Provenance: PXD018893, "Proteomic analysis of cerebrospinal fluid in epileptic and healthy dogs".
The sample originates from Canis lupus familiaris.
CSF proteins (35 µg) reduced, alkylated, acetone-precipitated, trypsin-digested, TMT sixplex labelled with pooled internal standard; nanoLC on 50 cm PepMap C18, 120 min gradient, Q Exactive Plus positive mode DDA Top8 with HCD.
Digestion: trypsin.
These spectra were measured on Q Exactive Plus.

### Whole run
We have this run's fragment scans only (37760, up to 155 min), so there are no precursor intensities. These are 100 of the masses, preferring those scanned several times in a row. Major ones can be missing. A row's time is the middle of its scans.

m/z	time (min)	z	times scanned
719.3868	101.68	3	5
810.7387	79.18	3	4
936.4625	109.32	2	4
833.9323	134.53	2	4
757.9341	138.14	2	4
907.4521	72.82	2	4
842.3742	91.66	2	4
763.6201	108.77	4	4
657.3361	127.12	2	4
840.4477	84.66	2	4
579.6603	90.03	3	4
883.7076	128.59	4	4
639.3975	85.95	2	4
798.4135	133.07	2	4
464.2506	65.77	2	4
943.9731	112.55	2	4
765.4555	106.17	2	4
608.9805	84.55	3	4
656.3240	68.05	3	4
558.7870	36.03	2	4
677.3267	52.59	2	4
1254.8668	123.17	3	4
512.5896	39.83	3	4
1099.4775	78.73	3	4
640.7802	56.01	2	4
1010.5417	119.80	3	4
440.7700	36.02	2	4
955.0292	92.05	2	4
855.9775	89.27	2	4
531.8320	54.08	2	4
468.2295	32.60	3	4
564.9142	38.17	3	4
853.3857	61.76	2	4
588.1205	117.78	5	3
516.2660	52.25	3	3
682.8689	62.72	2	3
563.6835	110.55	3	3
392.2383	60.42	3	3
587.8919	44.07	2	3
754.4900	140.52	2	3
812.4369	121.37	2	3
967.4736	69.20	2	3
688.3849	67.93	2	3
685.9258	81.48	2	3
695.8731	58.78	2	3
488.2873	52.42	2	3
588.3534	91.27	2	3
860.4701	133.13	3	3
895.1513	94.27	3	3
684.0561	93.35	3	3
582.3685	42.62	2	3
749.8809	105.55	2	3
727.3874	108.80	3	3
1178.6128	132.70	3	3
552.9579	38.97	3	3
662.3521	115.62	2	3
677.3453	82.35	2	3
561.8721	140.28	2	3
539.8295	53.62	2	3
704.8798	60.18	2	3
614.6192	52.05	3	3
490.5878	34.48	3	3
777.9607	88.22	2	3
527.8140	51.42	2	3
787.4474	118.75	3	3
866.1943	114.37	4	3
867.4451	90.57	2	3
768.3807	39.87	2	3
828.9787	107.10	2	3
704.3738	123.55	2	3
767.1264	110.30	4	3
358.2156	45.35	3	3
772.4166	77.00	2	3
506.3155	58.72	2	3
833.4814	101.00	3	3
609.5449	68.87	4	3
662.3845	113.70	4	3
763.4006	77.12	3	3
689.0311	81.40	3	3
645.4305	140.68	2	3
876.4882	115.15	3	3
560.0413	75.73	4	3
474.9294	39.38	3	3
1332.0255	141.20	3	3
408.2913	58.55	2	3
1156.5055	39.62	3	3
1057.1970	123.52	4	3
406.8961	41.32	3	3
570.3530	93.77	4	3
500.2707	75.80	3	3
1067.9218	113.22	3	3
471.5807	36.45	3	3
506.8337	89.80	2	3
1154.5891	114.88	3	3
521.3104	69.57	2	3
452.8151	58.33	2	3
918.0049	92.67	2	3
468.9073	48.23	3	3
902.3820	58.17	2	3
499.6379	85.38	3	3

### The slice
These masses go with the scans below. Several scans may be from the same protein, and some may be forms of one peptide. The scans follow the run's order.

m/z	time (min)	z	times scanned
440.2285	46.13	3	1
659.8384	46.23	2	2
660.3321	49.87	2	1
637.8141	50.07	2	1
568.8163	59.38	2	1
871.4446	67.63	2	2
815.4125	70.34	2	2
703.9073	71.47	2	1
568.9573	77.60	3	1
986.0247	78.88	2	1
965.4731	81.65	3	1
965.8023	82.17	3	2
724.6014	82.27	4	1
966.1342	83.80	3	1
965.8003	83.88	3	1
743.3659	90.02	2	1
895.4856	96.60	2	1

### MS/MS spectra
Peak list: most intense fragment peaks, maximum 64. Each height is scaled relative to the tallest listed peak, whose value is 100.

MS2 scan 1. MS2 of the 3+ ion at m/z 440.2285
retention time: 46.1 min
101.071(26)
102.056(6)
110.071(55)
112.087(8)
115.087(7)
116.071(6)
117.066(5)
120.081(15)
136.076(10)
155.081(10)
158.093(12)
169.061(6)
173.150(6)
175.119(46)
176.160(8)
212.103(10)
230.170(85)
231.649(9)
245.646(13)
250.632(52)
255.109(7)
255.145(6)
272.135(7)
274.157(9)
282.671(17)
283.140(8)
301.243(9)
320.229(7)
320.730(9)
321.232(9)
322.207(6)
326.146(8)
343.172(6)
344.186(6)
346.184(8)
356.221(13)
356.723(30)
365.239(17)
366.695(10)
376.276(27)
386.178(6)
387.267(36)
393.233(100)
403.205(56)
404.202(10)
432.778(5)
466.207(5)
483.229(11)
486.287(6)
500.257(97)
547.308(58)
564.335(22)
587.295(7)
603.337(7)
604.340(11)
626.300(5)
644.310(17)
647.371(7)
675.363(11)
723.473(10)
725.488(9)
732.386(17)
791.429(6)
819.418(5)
Ranked matches:
#1 [TMT6plex]-YPGQGSPGGNR (99%)
From: Major prion protein (A0A8C0P3D2)
Fragment assignments: imm. Q at 101.071, imm. R-NH3 at 112.087, imm. Y at 136.076, internal PG at 155.081, y1-NH3 at 158.093, y1 at 175.119, internal PGG at 212.103, tag ion at 230.170, y5(2+) at 250.632, y2-NH3 at 272.135, internal PGQ at 283.140, internal PGGN at 326.146, y3 at 346.184, a1 at 365.239, y4-NH3 at 386.178, b1 at 393.233, y4 at 403.205, y5-NH3 at 483.229, y5 at 500.257, b3 at 547.308, y7-H2O at 626.300, y7 at 644.310, a4 at 647.371, b4 at 675.363, b5 at 732.386, a6 at 791.429, b6 at 819.418

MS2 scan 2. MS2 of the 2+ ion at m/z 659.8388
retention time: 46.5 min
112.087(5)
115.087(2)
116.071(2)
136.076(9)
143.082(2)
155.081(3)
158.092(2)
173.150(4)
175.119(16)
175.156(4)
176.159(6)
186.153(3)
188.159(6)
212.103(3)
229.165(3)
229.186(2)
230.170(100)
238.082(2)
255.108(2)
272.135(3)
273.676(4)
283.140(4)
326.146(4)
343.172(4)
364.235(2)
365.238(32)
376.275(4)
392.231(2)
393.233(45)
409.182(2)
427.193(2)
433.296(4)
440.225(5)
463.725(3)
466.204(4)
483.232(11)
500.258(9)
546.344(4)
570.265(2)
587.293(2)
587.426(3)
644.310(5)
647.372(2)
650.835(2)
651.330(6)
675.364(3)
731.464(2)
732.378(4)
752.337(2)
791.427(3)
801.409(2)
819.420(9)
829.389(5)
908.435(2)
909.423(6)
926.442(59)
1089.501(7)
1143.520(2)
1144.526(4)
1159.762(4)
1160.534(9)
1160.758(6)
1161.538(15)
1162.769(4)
The same neutral mass as scan 1, at another charge and at about the same time. The peaks in common include that scan's b1, b4, b6, y1, y5 and y7.
Ranked matches:
#1 [TMT6plex]-YPGQGSPGGNR (99%)
From: Major prion protein (A0A8C0P3D2)
Fragment assignments: imm. R-NH3 at 112.087, imm. Y at 136.076, internal PG at 155.081, y1-NH3 at 158.092, y1 at 175.119, internal PGG at 212.103, tag ion at 230.170, y2-NH3 at 272.135, internal PGQ at 283.140, internal PGGN at 326.146, a1 at 365.238, b1 at 393.233, internal PGQGS at 427.193, y10(2+) at 463.725, y5-NH3 at 483.232, y5 at 500.258, y6-NH3 at 570.265, y6 at 587.293, y7 at 644.310, a4 at 647.372, p-H2O(2+) at 650.835, p-NH3(2+) at 651.330, b4 at 675.364, a6 at 791.427, b6-H2O at 801.409, b6 at 819.420, y9 at 829.389, y10-H2O at 908.435, y10-NH3 at 909.423, y10 at 926.442

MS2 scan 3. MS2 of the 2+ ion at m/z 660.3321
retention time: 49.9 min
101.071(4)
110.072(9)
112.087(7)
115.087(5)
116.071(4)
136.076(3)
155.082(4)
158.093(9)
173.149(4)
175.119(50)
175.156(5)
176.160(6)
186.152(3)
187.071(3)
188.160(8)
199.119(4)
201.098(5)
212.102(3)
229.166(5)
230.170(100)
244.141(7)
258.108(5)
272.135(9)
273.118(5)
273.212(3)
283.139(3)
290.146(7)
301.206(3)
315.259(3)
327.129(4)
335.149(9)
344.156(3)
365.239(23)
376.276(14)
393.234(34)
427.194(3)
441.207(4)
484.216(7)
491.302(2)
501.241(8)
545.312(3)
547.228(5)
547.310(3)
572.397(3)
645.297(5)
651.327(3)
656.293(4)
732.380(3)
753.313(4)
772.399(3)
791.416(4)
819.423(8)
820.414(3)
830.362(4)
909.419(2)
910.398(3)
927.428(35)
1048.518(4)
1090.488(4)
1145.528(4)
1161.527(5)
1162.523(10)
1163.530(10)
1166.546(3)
Relative to scan 1, this peptide measures about 0.99 Da heavier. The peaks in common include scan 1's b1, b3, b5, b6 and y1. Shifted by that mass: that scan's y5 to 501.241, y7 to 645.297.
Ranked matches:
#1 [TMT6plex]-YPGQGSPGGN[Deamidated]R (99%)
From: Major prion protein (A0A8C0P3D2)
Fragment assignments: imm. Q at 101.071, imm. R-NH3 at 112.087, imm. Y at 136.076, internal PG at 155.082, y1-NH3 at 158.093, y1 at 175.119, internal PGG at 212.102, tag ion at 230.170, y2-H2O at 272.135, y2-NH3 at 273.118, internal PGQ at 283.139, y2 at 290.146, internal PGGN[Deamidated] at 327.129, a1 at 365.239, b1 at 393.234, internal PGQGS at 427.194, y5-NH3 at 484.216, y5 at 501.241, b3 at 547.310, y7 at 645.297, p-H2O(2+) at 651.327, b5 at 732.380, b6 at 819.423, y9 at 830.362, y10-H2O at 909.419, y10-NH3 at 910.398, y10 at 927.428, b10 at 1145.528

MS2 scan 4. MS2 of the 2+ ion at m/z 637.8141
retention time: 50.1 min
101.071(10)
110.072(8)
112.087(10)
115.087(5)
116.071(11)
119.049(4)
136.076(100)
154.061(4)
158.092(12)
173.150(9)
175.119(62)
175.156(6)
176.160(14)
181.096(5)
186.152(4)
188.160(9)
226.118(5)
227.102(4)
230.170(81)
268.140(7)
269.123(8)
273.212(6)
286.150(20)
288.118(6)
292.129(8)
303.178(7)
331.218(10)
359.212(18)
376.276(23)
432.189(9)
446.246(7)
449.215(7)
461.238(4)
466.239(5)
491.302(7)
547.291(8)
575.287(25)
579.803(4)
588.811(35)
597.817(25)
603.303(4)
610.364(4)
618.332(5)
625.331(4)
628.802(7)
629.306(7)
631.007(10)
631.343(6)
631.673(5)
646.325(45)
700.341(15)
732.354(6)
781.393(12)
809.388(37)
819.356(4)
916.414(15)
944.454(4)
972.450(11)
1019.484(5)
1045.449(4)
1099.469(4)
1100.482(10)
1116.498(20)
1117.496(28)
Ranked matches:
#1 [TMT6plex]-ESEAYYQR (99%)
From: Major prion protein (A0A8C0P3D2)
Fragment assignments: imm. Q at 101.071, imm. R-NH3 at 112.087, imm. Y at 136.076, y1-NH3 at 158.092, y1 at 175.119, tag ion at 230.170, y2-NH3 at 286.150, internal SEA at 288.118, internal YQ at 292.129, y2 at 303.178, a1 at 331.218, b1 at 359.212, b2 at 446.246, y3-NH3 at 449.215, y3 at 466.239, a3 at 547.291, b3 at 575.287, a4 at 618.332, y4 at 629.306, b4 at 646.325, y5 at 700.341, a5 at 781.393, b5 at 809.388, y7 at 916.414, a6 at 944.454, b6 at 972.450

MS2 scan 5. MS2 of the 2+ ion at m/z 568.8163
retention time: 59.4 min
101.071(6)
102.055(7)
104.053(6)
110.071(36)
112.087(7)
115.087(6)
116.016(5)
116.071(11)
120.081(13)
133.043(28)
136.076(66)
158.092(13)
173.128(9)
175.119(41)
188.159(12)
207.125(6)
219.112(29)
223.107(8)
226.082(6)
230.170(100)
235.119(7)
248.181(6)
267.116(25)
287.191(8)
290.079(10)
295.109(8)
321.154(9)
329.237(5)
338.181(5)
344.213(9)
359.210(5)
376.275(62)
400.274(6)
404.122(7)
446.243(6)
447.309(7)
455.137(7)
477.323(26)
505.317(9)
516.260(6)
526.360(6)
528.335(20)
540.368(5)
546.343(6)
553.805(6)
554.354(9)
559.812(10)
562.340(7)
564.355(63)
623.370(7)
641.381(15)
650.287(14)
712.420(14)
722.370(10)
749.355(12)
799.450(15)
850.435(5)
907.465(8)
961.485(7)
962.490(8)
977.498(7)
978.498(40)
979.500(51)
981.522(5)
Ranked matches:
#1 [TMT6plex]-GGPLSASYR (99%)
From: Carbonic anhydrase (CA1, A0A8C0Z3W7)
Fragment assignments: imm. R-NH3 at 112.087, imm. Y at 136.076, y1-NH3 at 158.092, y1 at 175.119, tag ion at 230.170, b1 at 287.191, y2-NH3 at 321.154, y2 at 338.181, b2 at 344.213, b4 at 554.354, p-H2O(2+) at 559.812, b5-H2O at 623.370, b5 at 641.381, b6 at 712.420, b7 at 799.450, y8 at 850.435

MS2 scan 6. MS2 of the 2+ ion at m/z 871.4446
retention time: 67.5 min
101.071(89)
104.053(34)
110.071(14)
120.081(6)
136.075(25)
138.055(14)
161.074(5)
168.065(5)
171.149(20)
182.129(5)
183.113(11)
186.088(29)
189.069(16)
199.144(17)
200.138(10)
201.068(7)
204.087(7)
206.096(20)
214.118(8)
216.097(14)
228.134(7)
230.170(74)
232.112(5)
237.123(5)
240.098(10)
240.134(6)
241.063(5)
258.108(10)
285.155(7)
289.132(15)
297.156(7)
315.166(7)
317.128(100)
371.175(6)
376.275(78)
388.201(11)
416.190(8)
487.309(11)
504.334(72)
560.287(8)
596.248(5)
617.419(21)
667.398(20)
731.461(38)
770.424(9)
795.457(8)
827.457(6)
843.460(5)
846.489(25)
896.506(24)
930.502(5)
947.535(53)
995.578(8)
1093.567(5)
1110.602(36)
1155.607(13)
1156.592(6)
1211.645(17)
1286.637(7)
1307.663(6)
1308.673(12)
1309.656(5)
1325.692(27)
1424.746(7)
Ranked matches:
#1 VVEQMC[Carbamidomethyl]VTQYQK[TMT6plex] (99%)
From: Major prion protein (A0A8C0P3D2)
Fragment assignments: imm. Q at 101.071, imm. M at 104.053, imm. Y at 136.075, a2 at 171.149, b2 at 199.144, tag ion at 230.170, y1 at 376.275, y2-NH3 at 487.309, y2 at 504.334, y3 at 667.398, y4 at 795.457, y5 at 896.506, y6 at 995.578, y7 at 1155.607, y8 at 1286.637

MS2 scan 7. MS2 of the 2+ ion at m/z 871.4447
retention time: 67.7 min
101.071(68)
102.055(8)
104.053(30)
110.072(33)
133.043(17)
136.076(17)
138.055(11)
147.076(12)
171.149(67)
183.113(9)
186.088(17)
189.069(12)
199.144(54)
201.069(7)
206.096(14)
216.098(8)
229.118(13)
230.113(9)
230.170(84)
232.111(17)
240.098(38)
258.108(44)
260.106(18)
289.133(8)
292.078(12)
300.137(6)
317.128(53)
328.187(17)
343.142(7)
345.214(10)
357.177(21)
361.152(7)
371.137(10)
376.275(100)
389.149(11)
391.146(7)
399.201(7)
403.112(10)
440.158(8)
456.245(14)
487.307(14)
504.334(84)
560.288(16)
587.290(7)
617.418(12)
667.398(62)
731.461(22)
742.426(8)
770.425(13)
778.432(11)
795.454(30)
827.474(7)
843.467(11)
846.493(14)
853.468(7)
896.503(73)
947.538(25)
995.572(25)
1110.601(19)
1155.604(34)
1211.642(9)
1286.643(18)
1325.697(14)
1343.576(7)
Same precursor as scan 6 and at about the same time. The peaks in common include scan 6's y1, y2, y3, y4, y5, y6, y7 and y8.
Ranked matches:
#1 VVEQMC[Carbamidomethyl]VTQYQK[TMT6plex] (99%)
From: Major prion protein (A0A8C0P3D2)
Fragment assignments: imm. Q at 101.071, imm. E at 102.055, imm. M at 104.053, imm. C(cam) at 133.043, imm. Y at 136.076, a2 at 171.149, b2 at 199.144, internal VE at 229.118, internal TQ at 230.113, tag ion at 230.170, internal QM-CO at 232.111, internal EQ-H2O at 240.098, internal EQ at 258.108, internal QM at 260.106, internal MC[Carbamidomethyl] at 292.078, b3 at 328.187, internal C[Carbamidomethyl]VT-H2O at 343.142, internal VEQ at 357.177, internal C[Carbamidomethyl]VT at 361.152, internal EQM-H2O at 371.137, y1 at 376.275, internal EQM at 389.149, internal MC[Carbamidomethyl]V at 391.146, b4 at 456.245, y2-NH3 at 487.307, y2 at 504.334, b5 at 587.290, y3 at 667.398, y4-NH3 at 778.432, y4 at 795.454, y5 at 896.503, y6 at 995.572, y7 at 1155.604, y8 at 1286.643

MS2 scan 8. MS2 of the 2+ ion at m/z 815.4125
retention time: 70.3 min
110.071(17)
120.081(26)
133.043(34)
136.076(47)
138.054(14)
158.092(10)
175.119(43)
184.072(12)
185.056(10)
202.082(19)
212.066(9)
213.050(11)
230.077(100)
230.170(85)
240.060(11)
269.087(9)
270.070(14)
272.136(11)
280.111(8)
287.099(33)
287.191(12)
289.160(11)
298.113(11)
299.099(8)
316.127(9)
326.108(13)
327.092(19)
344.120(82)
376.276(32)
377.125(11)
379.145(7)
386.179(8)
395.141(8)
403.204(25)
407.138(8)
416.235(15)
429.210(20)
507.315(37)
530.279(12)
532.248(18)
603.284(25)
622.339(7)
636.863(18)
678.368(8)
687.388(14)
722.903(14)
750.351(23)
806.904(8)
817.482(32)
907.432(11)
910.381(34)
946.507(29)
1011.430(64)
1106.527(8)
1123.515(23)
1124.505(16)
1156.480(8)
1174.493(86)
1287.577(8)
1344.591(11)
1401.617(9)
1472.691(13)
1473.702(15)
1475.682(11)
Ranked matches:
#1 [TMT6plex]-GENFTETDMK[TMT6plex] (90%)
From: Major prion protein (A0A8C0P3D2)
Fragment assignments: imm. F at 120.081, tag ion at 230.170, b1 at 287.191, y1 at 376.276, b2 at 416.235, y2 at 507.315, b3 at 530.279, y3 at 622.339, p-NH3(2+) at 806.904, b6 at 907.432, b8 at 1123.515

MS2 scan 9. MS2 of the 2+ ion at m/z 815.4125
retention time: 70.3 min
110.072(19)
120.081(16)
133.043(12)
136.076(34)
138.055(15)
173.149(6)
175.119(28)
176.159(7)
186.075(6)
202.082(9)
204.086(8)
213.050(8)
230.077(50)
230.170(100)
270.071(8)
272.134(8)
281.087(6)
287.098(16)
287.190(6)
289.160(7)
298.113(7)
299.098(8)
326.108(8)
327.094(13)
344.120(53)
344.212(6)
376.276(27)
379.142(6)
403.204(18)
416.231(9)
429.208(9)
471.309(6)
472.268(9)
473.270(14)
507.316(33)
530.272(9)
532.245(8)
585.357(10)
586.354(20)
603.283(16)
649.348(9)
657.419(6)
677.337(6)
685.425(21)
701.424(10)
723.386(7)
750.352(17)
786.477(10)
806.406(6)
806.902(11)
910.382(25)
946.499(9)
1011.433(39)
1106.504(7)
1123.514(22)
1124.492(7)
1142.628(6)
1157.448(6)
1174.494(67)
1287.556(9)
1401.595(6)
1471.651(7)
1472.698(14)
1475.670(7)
The same precursor as scan 8 and at about the same time. Recurring here: that scan's b1, b2, b3, b8, y1 and y2.
Ranked matches:
#1 [TMT6plex]-GENFTETDMK[TMT6plex] (99%)
From: Major prion protein (A0A8C0P3D2)
Fragment assignments: imm. F at 120.081, tag ion at 230.170, b1 at 287.190, y1 at 376.276, b2 at 416.231, y2 at 507.316, b3 at 530.272, a4 at 649.348, b4 at 677.337, y4 at 723.386, p-H2O(2+) at 806.406, p-NH3(2+) at 806.902, b8-NH3 at 1106.504, b8 at 1123.514

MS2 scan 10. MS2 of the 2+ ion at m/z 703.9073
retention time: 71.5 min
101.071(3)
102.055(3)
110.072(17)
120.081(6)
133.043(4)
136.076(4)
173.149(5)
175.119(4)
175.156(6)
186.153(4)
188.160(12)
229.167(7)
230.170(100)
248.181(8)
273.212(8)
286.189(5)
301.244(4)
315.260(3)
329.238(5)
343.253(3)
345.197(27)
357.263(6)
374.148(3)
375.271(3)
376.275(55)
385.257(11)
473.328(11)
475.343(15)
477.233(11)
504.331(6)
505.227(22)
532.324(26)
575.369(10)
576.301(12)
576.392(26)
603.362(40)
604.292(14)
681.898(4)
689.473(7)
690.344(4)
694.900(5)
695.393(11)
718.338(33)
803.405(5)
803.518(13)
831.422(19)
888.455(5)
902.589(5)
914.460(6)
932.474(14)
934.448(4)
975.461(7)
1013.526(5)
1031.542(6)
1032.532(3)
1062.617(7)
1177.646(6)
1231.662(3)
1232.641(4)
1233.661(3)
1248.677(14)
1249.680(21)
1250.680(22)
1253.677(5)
Ranked matches:
#1 [TMT6plex]-DC[Carbamidomethyl]VNITVK[TMT6plex] (99%)
From: Major prion protein (A0A8C0P3D2)
Fragment assignments: imm. C(cam) at 133.043, tag ion at 230.170, b1 at 345.197, internal C[Carbamidomethyl]VN at 374.148, y1 at 376.275, y2 at 475.343, a2 at 477.233, b2 at 505.227, a3 at 576.301, y3 at 576.392, b3 at 604.292, y4 at 689.473, a4 at 690.344, p-H2O(2+) at 694.900, p-NH3(2+) at 695.393, b4 at 718.338, y5 at 803.518, b5 at 831.422, y6 at 902.589, b6-H2O at 914.460, b6 at 932.474, b7-H2O at 1013.526, b7 at 1031.542, y7 at 1062.617

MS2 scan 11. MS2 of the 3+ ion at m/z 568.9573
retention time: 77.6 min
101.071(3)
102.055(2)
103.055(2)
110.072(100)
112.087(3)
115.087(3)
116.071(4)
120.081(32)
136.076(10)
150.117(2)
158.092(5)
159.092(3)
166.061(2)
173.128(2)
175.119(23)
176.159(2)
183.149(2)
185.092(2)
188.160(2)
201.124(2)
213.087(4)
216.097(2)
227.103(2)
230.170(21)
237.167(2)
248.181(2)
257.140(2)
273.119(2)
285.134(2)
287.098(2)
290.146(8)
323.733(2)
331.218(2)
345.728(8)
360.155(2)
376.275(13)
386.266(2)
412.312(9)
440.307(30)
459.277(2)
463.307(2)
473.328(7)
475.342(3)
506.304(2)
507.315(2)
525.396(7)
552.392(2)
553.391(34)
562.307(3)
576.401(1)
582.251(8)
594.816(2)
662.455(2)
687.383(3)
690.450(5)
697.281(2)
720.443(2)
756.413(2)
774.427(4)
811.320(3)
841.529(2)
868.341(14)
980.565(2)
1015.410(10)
Ranked matches:
#1 [TMT6plex]-PLIHFGNDYEDR (99%)
From: Major prion protein (A0A8C0P3D2)
Fragment assignments: imm. E at 102.055, imm. H at 110.072, imm. R-NH3 at 112.087, imm. F at 120.081, imm. Y at 136.076, y1-NH3 at 158.092, y1 at 175.119, tag ion at 230.170, internal HF-CO at 257.140, y2-NH3 at 273.119, internal HF at 285.134, internal GND at 287.098, y2 at 290.146, b4(2+) at 345.728, a2 at 412.312, b2 at 440.307, a3 at 525.396, b3 at 553.391, b8(2+) at 562.307, y4 at 582.251, a4 at 662.455, b4 at 690.450, y5 at 697.281, y6 at 811.320, y7 at 868.341, y8 at 1015.410

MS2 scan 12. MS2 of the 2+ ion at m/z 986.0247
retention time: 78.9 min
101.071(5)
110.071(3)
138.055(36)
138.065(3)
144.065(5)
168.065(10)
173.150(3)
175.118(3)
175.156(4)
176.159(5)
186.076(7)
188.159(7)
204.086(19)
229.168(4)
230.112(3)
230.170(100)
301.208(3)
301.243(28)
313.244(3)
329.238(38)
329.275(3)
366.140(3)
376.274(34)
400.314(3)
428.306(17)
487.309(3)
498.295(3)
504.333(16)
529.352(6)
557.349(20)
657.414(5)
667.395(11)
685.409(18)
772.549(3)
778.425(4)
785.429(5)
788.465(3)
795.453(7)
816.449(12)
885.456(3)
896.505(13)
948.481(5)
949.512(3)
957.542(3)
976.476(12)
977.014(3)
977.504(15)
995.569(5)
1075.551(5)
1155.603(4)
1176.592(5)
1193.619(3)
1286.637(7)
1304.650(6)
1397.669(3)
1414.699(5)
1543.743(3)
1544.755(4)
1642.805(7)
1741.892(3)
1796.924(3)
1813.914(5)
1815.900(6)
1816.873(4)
Compared with scan 7, this peptide measures about 229.16 Da heavier. Shared peaks include that scan's y1, y2, y3, y4, y5, y6, y7 and y8. Moved by the same mass: that scan's b2 to 428.306, b3 to 557.349, b4 to 685.409, b5 to 816.449.
Ranked matches:
#1 [TMT6plex]-VVEQMC[Carbamidomethyl]VTQYQK[TMT6plex] (99%)
From: Major prion protein (A0A8C0P3D2)
Fragment assignments: imm. Q at 101.071, internal TQ at 230.112, tag ion at 230.170, a1 at 301.243, b1 at 329.238, y1 at 376.274, a2 at 400.314, b2 at 428.306, y2-NH3 at 487.309, y2 at 504.333, a3 at 529.352, b3 at 557.349, a4 at 657.414, y3 at 667.395, b4 at 685.409, y4-NH3 at 778.425, y4 at 795.453, b5 at 816.449, y5 at 896.505, a6 at 948.481, b6 at 976.476, p-H2O(2+) at 977.014, p-NH3(2+) at 977.504, y6 at 995.569, b7 at 1075.551, y7 at 1155.603, b8 at 1176.592, y8 at 1286.637, b9 at 1304.650, y9-NH3 at 1397.669, y9 at 1414.699, y10 at 1543.743, y10 M+1 at 1544.755, y11 at 1642.805

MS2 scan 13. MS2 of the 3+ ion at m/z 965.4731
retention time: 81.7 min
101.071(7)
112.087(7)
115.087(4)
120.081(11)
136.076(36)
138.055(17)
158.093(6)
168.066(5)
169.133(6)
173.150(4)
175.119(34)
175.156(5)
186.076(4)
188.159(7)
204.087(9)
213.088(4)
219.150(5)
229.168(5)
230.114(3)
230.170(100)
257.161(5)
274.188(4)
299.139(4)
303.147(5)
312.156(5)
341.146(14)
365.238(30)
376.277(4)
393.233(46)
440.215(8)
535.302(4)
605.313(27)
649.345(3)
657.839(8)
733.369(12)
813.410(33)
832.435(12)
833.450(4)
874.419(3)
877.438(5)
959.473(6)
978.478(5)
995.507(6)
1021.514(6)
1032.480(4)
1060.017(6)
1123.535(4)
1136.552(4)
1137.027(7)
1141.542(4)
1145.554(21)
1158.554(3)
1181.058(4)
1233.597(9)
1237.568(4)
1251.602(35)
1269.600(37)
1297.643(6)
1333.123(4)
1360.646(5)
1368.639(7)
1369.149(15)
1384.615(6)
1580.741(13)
Ranked matches:
#1 [TMT6plex]-YPDQVYYRPVDQYSNQNNFVR (99%)
From: Major prion protein (A0A8C0P3D2)
Fragment assignments: imm. Q at 101.071, imm. R-NH3 at 112.087, imm. F at 120.081, imm. Y at 136.076, y1-NH3 at 158.093, y1 at 175.119, internal PD at 213.088, tag ion at 230.170, y2-NH3 at 257.161, y2 at 274.188, internal PVD at 312.156, internal PDQ at 341.146, a1 at 365.238, b1 at 393.233, internal PDQV at 440.215, y4 at 535.302, b3 at 605.313, y5 at 649.345, b8(2+) at 657.839, b4 at 733.369, b11(2+) at 813.410, b5 at 832.435, y7-NH3 at 874.419, b12(2+) at 877.438, p-H2O(3+) at 959.473, y8 at 978.478, b6 at 995.507, b16(2+) at 1123.535, y18-H2O(2+) at 1136.552, y18-NH3(2+) at 1137.027, y9 at 1141.542, y18(2+) at 1145.554, b7 at 1158.554, b18(2+) at 1237.568, y20(2+) at 1251.602, y10 at 1269.600, b8-NH3 at 1297.643, b20(2+) at 1360.646, y11 at 1384.615, y13 at 1580.741

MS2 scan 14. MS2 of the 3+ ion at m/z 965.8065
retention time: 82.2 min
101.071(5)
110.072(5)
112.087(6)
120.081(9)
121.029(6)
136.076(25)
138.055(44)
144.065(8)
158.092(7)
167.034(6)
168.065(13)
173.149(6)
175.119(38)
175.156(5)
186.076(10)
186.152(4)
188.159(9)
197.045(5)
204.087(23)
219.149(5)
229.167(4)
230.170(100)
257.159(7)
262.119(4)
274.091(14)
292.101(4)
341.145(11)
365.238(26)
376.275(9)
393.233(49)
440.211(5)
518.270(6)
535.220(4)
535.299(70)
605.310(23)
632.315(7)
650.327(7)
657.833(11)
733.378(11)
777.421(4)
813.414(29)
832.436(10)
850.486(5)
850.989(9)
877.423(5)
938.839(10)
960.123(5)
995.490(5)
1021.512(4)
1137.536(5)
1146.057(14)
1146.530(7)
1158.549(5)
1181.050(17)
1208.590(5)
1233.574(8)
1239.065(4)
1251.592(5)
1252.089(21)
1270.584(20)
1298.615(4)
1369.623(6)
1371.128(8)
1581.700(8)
Against scan 13, this peptide measures about 1.00 Da heavier. Shared peaks include that scan's b4, b5, b6, b7, b8(2+), b11(2+), y1 and y4. Moved by the same mass, divided by the ion's charge: that scan's y10 to 1270.584, y18(2+) to 1146.057, y20(2+) to 1252.089.
Ranked matches:
#1 [TMT6plex]-YPDQVYYRPVDQYSNQN[Deamidated]NFVR (90%)
From: Major prion protein (A0A8C0P3D2)
Fragment assignments: imm. Q at 101.071, imm. R-NH3 at 112.087, imm. F at 120.081, imm. Y at 136.076, y1-NH3 at 158.092, y1 at 175.119, tag ion at 230.170, y2-NH3 at 257.159, internal NF at 262.119, internal PDQ at 341.145, a1 at 365.238, b1 at 393.233, internal PDQV at 440.211, y4-NH3 at 518.270, y4 at 535.299, b3 at 605.310, y5 at 650.327, b8(2+) at 657.833, b4 at 733.378, b11(2+) at 813.414, b5 at 832.436, p-NH3(3+) at 960.123, b6 at 995.490, y18-NH3(2+) at 1137.536, y18(2+) at 1146.057, b7 at 1158.549, b17(2+) at 1181.050, y20(2+) at 1252.089, y10 at 1270.584, y13 at 1581.700

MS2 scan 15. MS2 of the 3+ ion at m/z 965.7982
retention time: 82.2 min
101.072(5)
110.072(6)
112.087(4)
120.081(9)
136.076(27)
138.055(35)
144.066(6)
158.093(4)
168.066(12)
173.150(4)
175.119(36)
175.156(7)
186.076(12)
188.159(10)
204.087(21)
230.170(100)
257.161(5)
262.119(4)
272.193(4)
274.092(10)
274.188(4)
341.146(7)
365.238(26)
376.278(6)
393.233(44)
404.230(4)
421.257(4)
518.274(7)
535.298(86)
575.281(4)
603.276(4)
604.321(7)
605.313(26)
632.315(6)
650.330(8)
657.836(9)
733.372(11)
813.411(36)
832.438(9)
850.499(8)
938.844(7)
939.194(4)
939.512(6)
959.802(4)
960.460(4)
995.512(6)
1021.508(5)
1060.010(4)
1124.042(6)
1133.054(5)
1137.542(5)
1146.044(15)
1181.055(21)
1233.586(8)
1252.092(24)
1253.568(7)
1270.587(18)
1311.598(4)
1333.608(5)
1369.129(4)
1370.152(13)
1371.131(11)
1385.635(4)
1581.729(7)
The same precursor as scan 14 and at about the same time. Recurring here: scan 14's b17(2+), y1, y4, y5, y10, y13, y18(2+) and y20(2+).
Ranked matches:
#1 [TMT6plex]-YPDQVYYRPVDQYSNQN[Deamidated]NFVR (90%)
From: Major prion protein (A0A8C0P3D2)
Fragment assignments: imm. Q at 101.072, imm. R-NH3 at 112.087, imm. F at 120.081, imm. Y at 136.076, y1-NH3 at 158.093, y1 at 175.119, tag ion at 230.170, y2-NH3 at 257.161, internal NF at 262.119, y2 at 274.188, internal PDQ at 341.146, a1 at 365.238, b1 at 393.233, y3-NH3 at 404.230, y3 at 421.257, y4-NH3 at 518.274, y4 at 535.298, internal PDQVY at 603.276, b3 at 605.313, y5 at 650.330, b8(2+) at 657.836, b4 at 733.372, b11(2+) at 813.411, b5 at 832.438, p-H2O(3+) at 959.802, b6 at 995.512, y18-NH3(2+) at 1137.542, y18(2+) at 1146.044, b17(2+) at 1181.055, y20(2+) at 1252.092, y10-NH3 at 1253.568, y10 at 1270.587, b19(2+) at 1311.598, y13 at 1581.729

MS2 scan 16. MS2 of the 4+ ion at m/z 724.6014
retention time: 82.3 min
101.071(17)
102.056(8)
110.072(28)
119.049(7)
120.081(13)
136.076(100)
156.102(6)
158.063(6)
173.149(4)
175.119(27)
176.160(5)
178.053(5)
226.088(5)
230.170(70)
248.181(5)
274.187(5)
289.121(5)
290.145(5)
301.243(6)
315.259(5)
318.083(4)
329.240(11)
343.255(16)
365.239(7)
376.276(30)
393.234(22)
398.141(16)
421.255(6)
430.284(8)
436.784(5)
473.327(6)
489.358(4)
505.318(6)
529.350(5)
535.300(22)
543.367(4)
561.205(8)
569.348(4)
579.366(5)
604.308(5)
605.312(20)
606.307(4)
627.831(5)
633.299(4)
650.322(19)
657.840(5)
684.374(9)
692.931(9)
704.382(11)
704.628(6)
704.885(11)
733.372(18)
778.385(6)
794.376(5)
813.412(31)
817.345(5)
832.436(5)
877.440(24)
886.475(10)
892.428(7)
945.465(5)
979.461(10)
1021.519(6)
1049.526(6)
The same neutral mass as scan 15, at another charge and at about the same time. Recurring here: scan 15's b5, b8(2+), b11(2+), y1, y2, y3, y4 and y5.
Ranked matches:
#1 [TMT6plex]-YPDQVYYRPVDQYSNQN[Deamidated]NFVR (95%)
#2 [TMT6plex]-YPDQVYYRPVDQYSNQNN[Deamidated]FVR (5%)
The site of the modification is ambiguous.
From: Major prion protein (A0A8C0P3D2)
Fragment assignments, taking the likeliest candidate: imm. Q at 101.071, imm. F at 120.081, imm. Y at 136.076, y1 at 175.119, tag ion at 230.170, y2 at 274.187, a1 at 365.239, b1 at 393.234, y3 at 421.255, y4 at 535.300, b3 at 605.312, y5-NH3 at 633.299, y5 at 650.322, b8(2+) at 657.840, b4 at 733.372, y6 at 778.385, b11(2+) at 813.412, b5 at 832.436, b12(2+) at 877.440, y7 at 892.428, y8 at 979.461

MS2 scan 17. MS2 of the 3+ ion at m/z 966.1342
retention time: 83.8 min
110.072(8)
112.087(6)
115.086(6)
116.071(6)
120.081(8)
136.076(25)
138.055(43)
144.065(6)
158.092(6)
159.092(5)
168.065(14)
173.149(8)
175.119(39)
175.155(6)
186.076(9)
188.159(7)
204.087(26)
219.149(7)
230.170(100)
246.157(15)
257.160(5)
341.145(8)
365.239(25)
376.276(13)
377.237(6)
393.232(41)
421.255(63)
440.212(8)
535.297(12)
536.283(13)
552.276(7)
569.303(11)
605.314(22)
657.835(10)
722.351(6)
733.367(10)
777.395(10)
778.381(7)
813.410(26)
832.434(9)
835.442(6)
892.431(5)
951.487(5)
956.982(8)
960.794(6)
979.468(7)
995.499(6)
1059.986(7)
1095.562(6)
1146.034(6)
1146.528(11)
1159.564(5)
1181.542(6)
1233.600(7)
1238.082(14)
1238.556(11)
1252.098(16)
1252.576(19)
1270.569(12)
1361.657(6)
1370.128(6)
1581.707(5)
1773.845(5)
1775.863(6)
Ranked matches:
#1 [TMT6plex]-YPDQVYYRPVDQYSNQ[Deamidated]NNFVR isolated at M+1 (85%)
#2 other (15%)
From: Major prion protein (A0A8C0P3D2)
Fragment assignments: imm. R-NH3 at 112.087, imm. F at 120.081, imm. Y at 136.076, y1-NH3 at 158.092, y1 at 175.119, tag ion at 230.170, y2-NH3 at 257.160, internal PDQ at 341.145, a1 at 365.239, b1 at 393.232, y3 at 421.255, internal PDQV at 440.212, y4 at 535.297, b3 at 605.314, b8(2+) at 657.835, b4 at 733.367, y6 at 778.381, b11(2+) at 813.410, b5 at 832.434, y7 at 892.431, y8 at 979.468, b6 at 995.499, y18(2+) at 1146.034, y18(2+) M+1 at 1146.528, b18(2+) at 1238.082, y20(2+) at 1252.098, y10-H2O at 1252.576, y10 at 1270.569, y13 at 1581.707

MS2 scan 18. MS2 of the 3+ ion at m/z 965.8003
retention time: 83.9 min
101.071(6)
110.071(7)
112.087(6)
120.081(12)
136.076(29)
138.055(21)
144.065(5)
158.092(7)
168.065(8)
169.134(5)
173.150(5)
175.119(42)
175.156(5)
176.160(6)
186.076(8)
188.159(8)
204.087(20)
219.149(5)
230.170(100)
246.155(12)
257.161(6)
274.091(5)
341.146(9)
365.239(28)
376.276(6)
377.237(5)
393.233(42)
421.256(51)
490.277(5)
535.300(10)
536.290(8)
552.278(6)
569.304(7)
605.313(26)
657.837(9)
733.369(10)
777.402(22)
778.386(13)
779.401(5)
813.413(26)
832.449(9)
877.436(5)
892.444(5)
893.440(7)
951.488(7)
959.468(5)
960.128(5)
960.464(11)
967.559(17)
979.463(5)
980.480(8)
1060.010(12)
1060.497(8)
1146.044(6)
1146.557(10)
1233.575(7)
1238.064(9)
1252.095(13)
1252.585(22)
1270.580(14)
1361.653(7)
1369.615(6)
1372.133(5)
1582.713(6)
Same neutral mass as scan 16, at another charge, but 2 min later. A modification may sit on another residue here, which would move the fragments between the two sites. Shared peaks include scan 16's b5, b8(2+), b11(2+), b12(2+), y1, y3, y4 and y8.
Ranked matches:
#1 [TMT6plex]-YPDQVYYRPVDQYSN[Deamidated]QNNFVR (60%)
#2 [TMT6plex]-YPDQVYYRPVDQYSNQNN[Deamidated]FVR (30%)
The site of the modification is ambiguous.
From: Major prion protein (A0A8C0P3D2)
Fragment assignments, taking the likeliest candidate: imm. Q at 101.071, imm. R-NH3 at 112.087, imm. F at 120.081, imm. Y at 136.076, y1-NH3 at 158.092, y1 at 175.119, tag ion at 230.170, y2-NH3 at 257.161, internal PDQ at 341.146, a1 at 365.239, b1 at 393.233, y3 at 421.256, y4 at 535.300, b3 at 605.313, b8(2+) at 657.837, b4 at 733.369, y6 at 777.402, b11(2+) at 813.413, b5 at 832.449, b12(2+) at 877.436, p-NH3(3+) at 960.128, p-NH3(3+) M+1 at 960.464, y8 at 979.463, b15(2+) at 1060.010, y18(2+) at 1146.044, b18(2+) at 1238.064, y20(2+) at 1252.095, y10-H2O at 1252.585, y10 at 1270.580

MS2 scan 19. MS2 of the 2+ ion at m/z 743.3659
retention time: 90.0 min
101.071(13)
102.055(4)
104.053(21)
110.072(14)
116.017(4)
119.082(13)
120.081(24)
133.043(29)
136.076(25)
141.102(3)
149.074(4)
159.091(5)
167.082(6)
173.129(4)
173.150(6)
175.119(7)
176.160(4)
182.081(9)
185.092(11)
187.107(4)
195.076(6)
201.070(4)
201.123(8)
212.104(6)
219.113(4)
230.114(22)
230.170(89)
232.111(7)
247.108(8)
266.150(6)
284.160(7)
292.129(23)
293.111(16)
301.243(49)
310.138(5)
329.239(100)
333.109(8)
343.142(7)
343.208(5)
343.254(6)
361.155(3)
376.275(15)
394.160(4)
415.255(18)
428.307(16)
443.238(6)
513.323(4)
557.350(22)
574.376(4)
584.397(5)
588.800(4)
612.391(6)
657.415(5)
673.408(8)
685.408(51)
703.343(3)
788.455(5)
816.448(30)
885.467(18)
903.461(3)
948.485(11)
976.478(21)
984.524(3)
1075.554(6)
Against scan 12, this peptide measures about 485.32 Da lighter. Recurring here: that scan's b1, b2, b3, b4, b5, b6 and b7. Moved by the same mass: that scan's y3 to 182.081 (y1 here), y4 to 310.138 (y2 here).
Ranked matches:
#1 [TMT6plex]-VVEQMC[Carbamidomethyl]VTQY (99%)
From: Major prion protein (A0A8C0P3D2)
Fragment assignments: imm. Q at 101.071, imm. E at 102.055, imm. M at 104.053, imm. C(cam) at 133.043, imm. Y at 136.076, internal VT-CO at 173.129, y1 at 182.081, internal VT at 201.123, internal TQ-H2O at 212.104, internal TQ at 230.114, tag ion at 230.170, y2-H2O at 292.129, y2-NH3 at 293.111, a1 at 301.243, y2 at 310.138, b1 at 329.239, internal C[Carbamidomethyl]VT-H2O at 343.142, internal C[Carbamidomethyl]VT at 361.155, y3-NH3 at 394.160, b2 at 428.307, b3 at 557.350, a4 at 657.415, b4 at 685.408, a5 at 788.455, b5 at 816.448, a6 at 948.485, b6 at 976.478, b7 at 1075.554

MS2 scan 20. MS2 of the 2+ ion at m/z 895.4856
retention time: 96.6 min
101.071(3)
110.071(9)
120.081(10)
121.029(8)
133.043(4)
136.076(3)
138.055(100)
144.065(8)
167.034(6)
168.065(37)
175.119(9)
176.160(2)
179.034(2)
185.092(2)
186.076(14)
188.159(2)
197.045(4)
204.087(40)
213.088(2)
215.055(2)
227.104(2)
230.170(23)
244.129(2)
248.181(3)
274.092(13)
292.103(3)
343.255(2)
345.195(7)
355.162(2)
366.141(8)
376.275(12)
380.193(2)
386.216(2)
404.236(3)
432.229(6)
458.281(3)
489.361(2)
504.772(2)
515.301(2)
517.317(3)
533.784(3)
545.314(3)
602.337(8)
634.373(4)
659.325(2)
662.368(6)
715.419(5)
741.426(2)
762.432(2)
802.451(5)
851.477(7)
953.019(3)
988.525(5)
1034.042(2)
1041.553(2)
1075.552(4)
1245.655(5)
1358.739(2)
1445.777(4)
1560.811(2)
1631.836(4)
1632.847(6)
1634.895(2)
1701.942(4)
Ranked matches:
#1 [TMT6plex]-DSIGISPEQLAQFR (99%)
From: Carbonic anhydrase (CA1, A0A8C0Z3W7)
Fragment assignments: imm. Q at 101.071, imm. F at 120.081, y1 at 175.119, tag ion at 230.170, b1 at 345.195, a2 at 404.236, b2 at 432.229, a3 at 517.317, b3 at 545.314, b4 at 602.337, y5 at 634.373, b5 at 715.419, y6 at 762.432, b6 at 802.451, y8 at 988.525, y9 at 1075.552, y11 at 1245.655, y12 at 1358.739, y13 at 1445.777

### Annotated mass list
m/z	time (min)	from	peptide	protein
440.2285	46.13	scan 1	[TMT6plex]-YPGQGSPGGNR	Major prion protein (A0A8C0P3D2)
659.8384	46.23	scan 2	[TMT6plex]-YPGQGSPGGNR	Major prion protein (A0A8C0P3D2)
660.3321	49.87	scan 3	[TMT6plex]-YPGQGSPGGN[Deamidated]R	Major prion protein (A0A8C0P3D2)
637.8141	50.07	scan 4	[TMT6plex]-ESEAYYQR	Major prion protein (A0A8C0P3D2)
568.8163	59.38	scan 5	[TMT6plex]-GGPLSASYR	CA1
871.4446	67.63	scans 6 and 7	VVEQMC[Carbamidomethyl]VTQYQK[TMT6plex]	Major prion protein (A0A8C0P3D2)
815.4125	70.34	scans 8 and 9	[TMT6plex]-GENFTETDMK[TMT6plex]	Major prion protein (A0A8C0P3D2)
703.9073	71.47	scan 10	[TMT6plex]-DC[Carbamidomethyl]VNITVK[TMT6plex]	Major prion protein (A0A8C0P3D2)
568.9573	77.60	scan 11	[TMT6plex]-PLIHFGNDYEDR	Major prion protein (A0A8C0P3D2)
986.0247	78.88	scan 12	[TMT6plex]-VVEQMC[Carbamidomethyl]VTQYQK[TMT6plex]	Major prion protein (A0A8C0P3D2)
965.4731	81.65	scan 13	[TMT6plex]-YPDQVYYRPVDQYSNQNNFVR	Major prion protein (A0A8C0P3D2)
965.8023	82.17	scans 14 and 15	[TMT6plex]-YPDQVYYRPVDQYSNQN[Deamidated]NFVR	Major prion protein (A0A8C0P3D2)
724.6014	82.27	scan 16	[TMT6plex]-YPDQVYYRPVDQYSNQN[Deamidated]NFVR (site uncertain)	Major prion protein (A0A8C0P3D2)
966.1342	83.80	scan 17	[TMT6plex]-YPDQVYYRPVDQYSNQ[Deamidated]NNFVR isolated at M+1	Major prion protein (A0A8C0P3D2)
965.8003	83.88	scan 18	[TMT6plex]-YPDQVYYRPVDQYSN[Deamidated]QNNFVR (site uncertain)	Major prion protein (A0A8C0P3D2)
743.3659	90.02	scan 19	[TMT6plex]-VVEQMC[Carbamidomethyl]VTQY	Major prion protein (A0A8C0P3D2)
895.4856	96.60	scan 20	[TMT6plex]-DSIGISPEQLAQFR	CA1

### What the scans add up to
- Scans 1, 2, 3, 4, 6, 7, 8, 9, 10, 11, 12, 13, 14, 15, 16, 17, 18 and 19: 8 peptides of Major prion protein (A0A8C0P3D2). These scans cover residues 41-51, 141-152, 161-189, 199-208 and 213-232 of its 255 residues.
- Scans 5 and 20: 2 peptides of Carbonic anhydrase (CA1, A0A8C0Z3W7). These scans cover residues 82-90 and 215-228 of its 261 residues.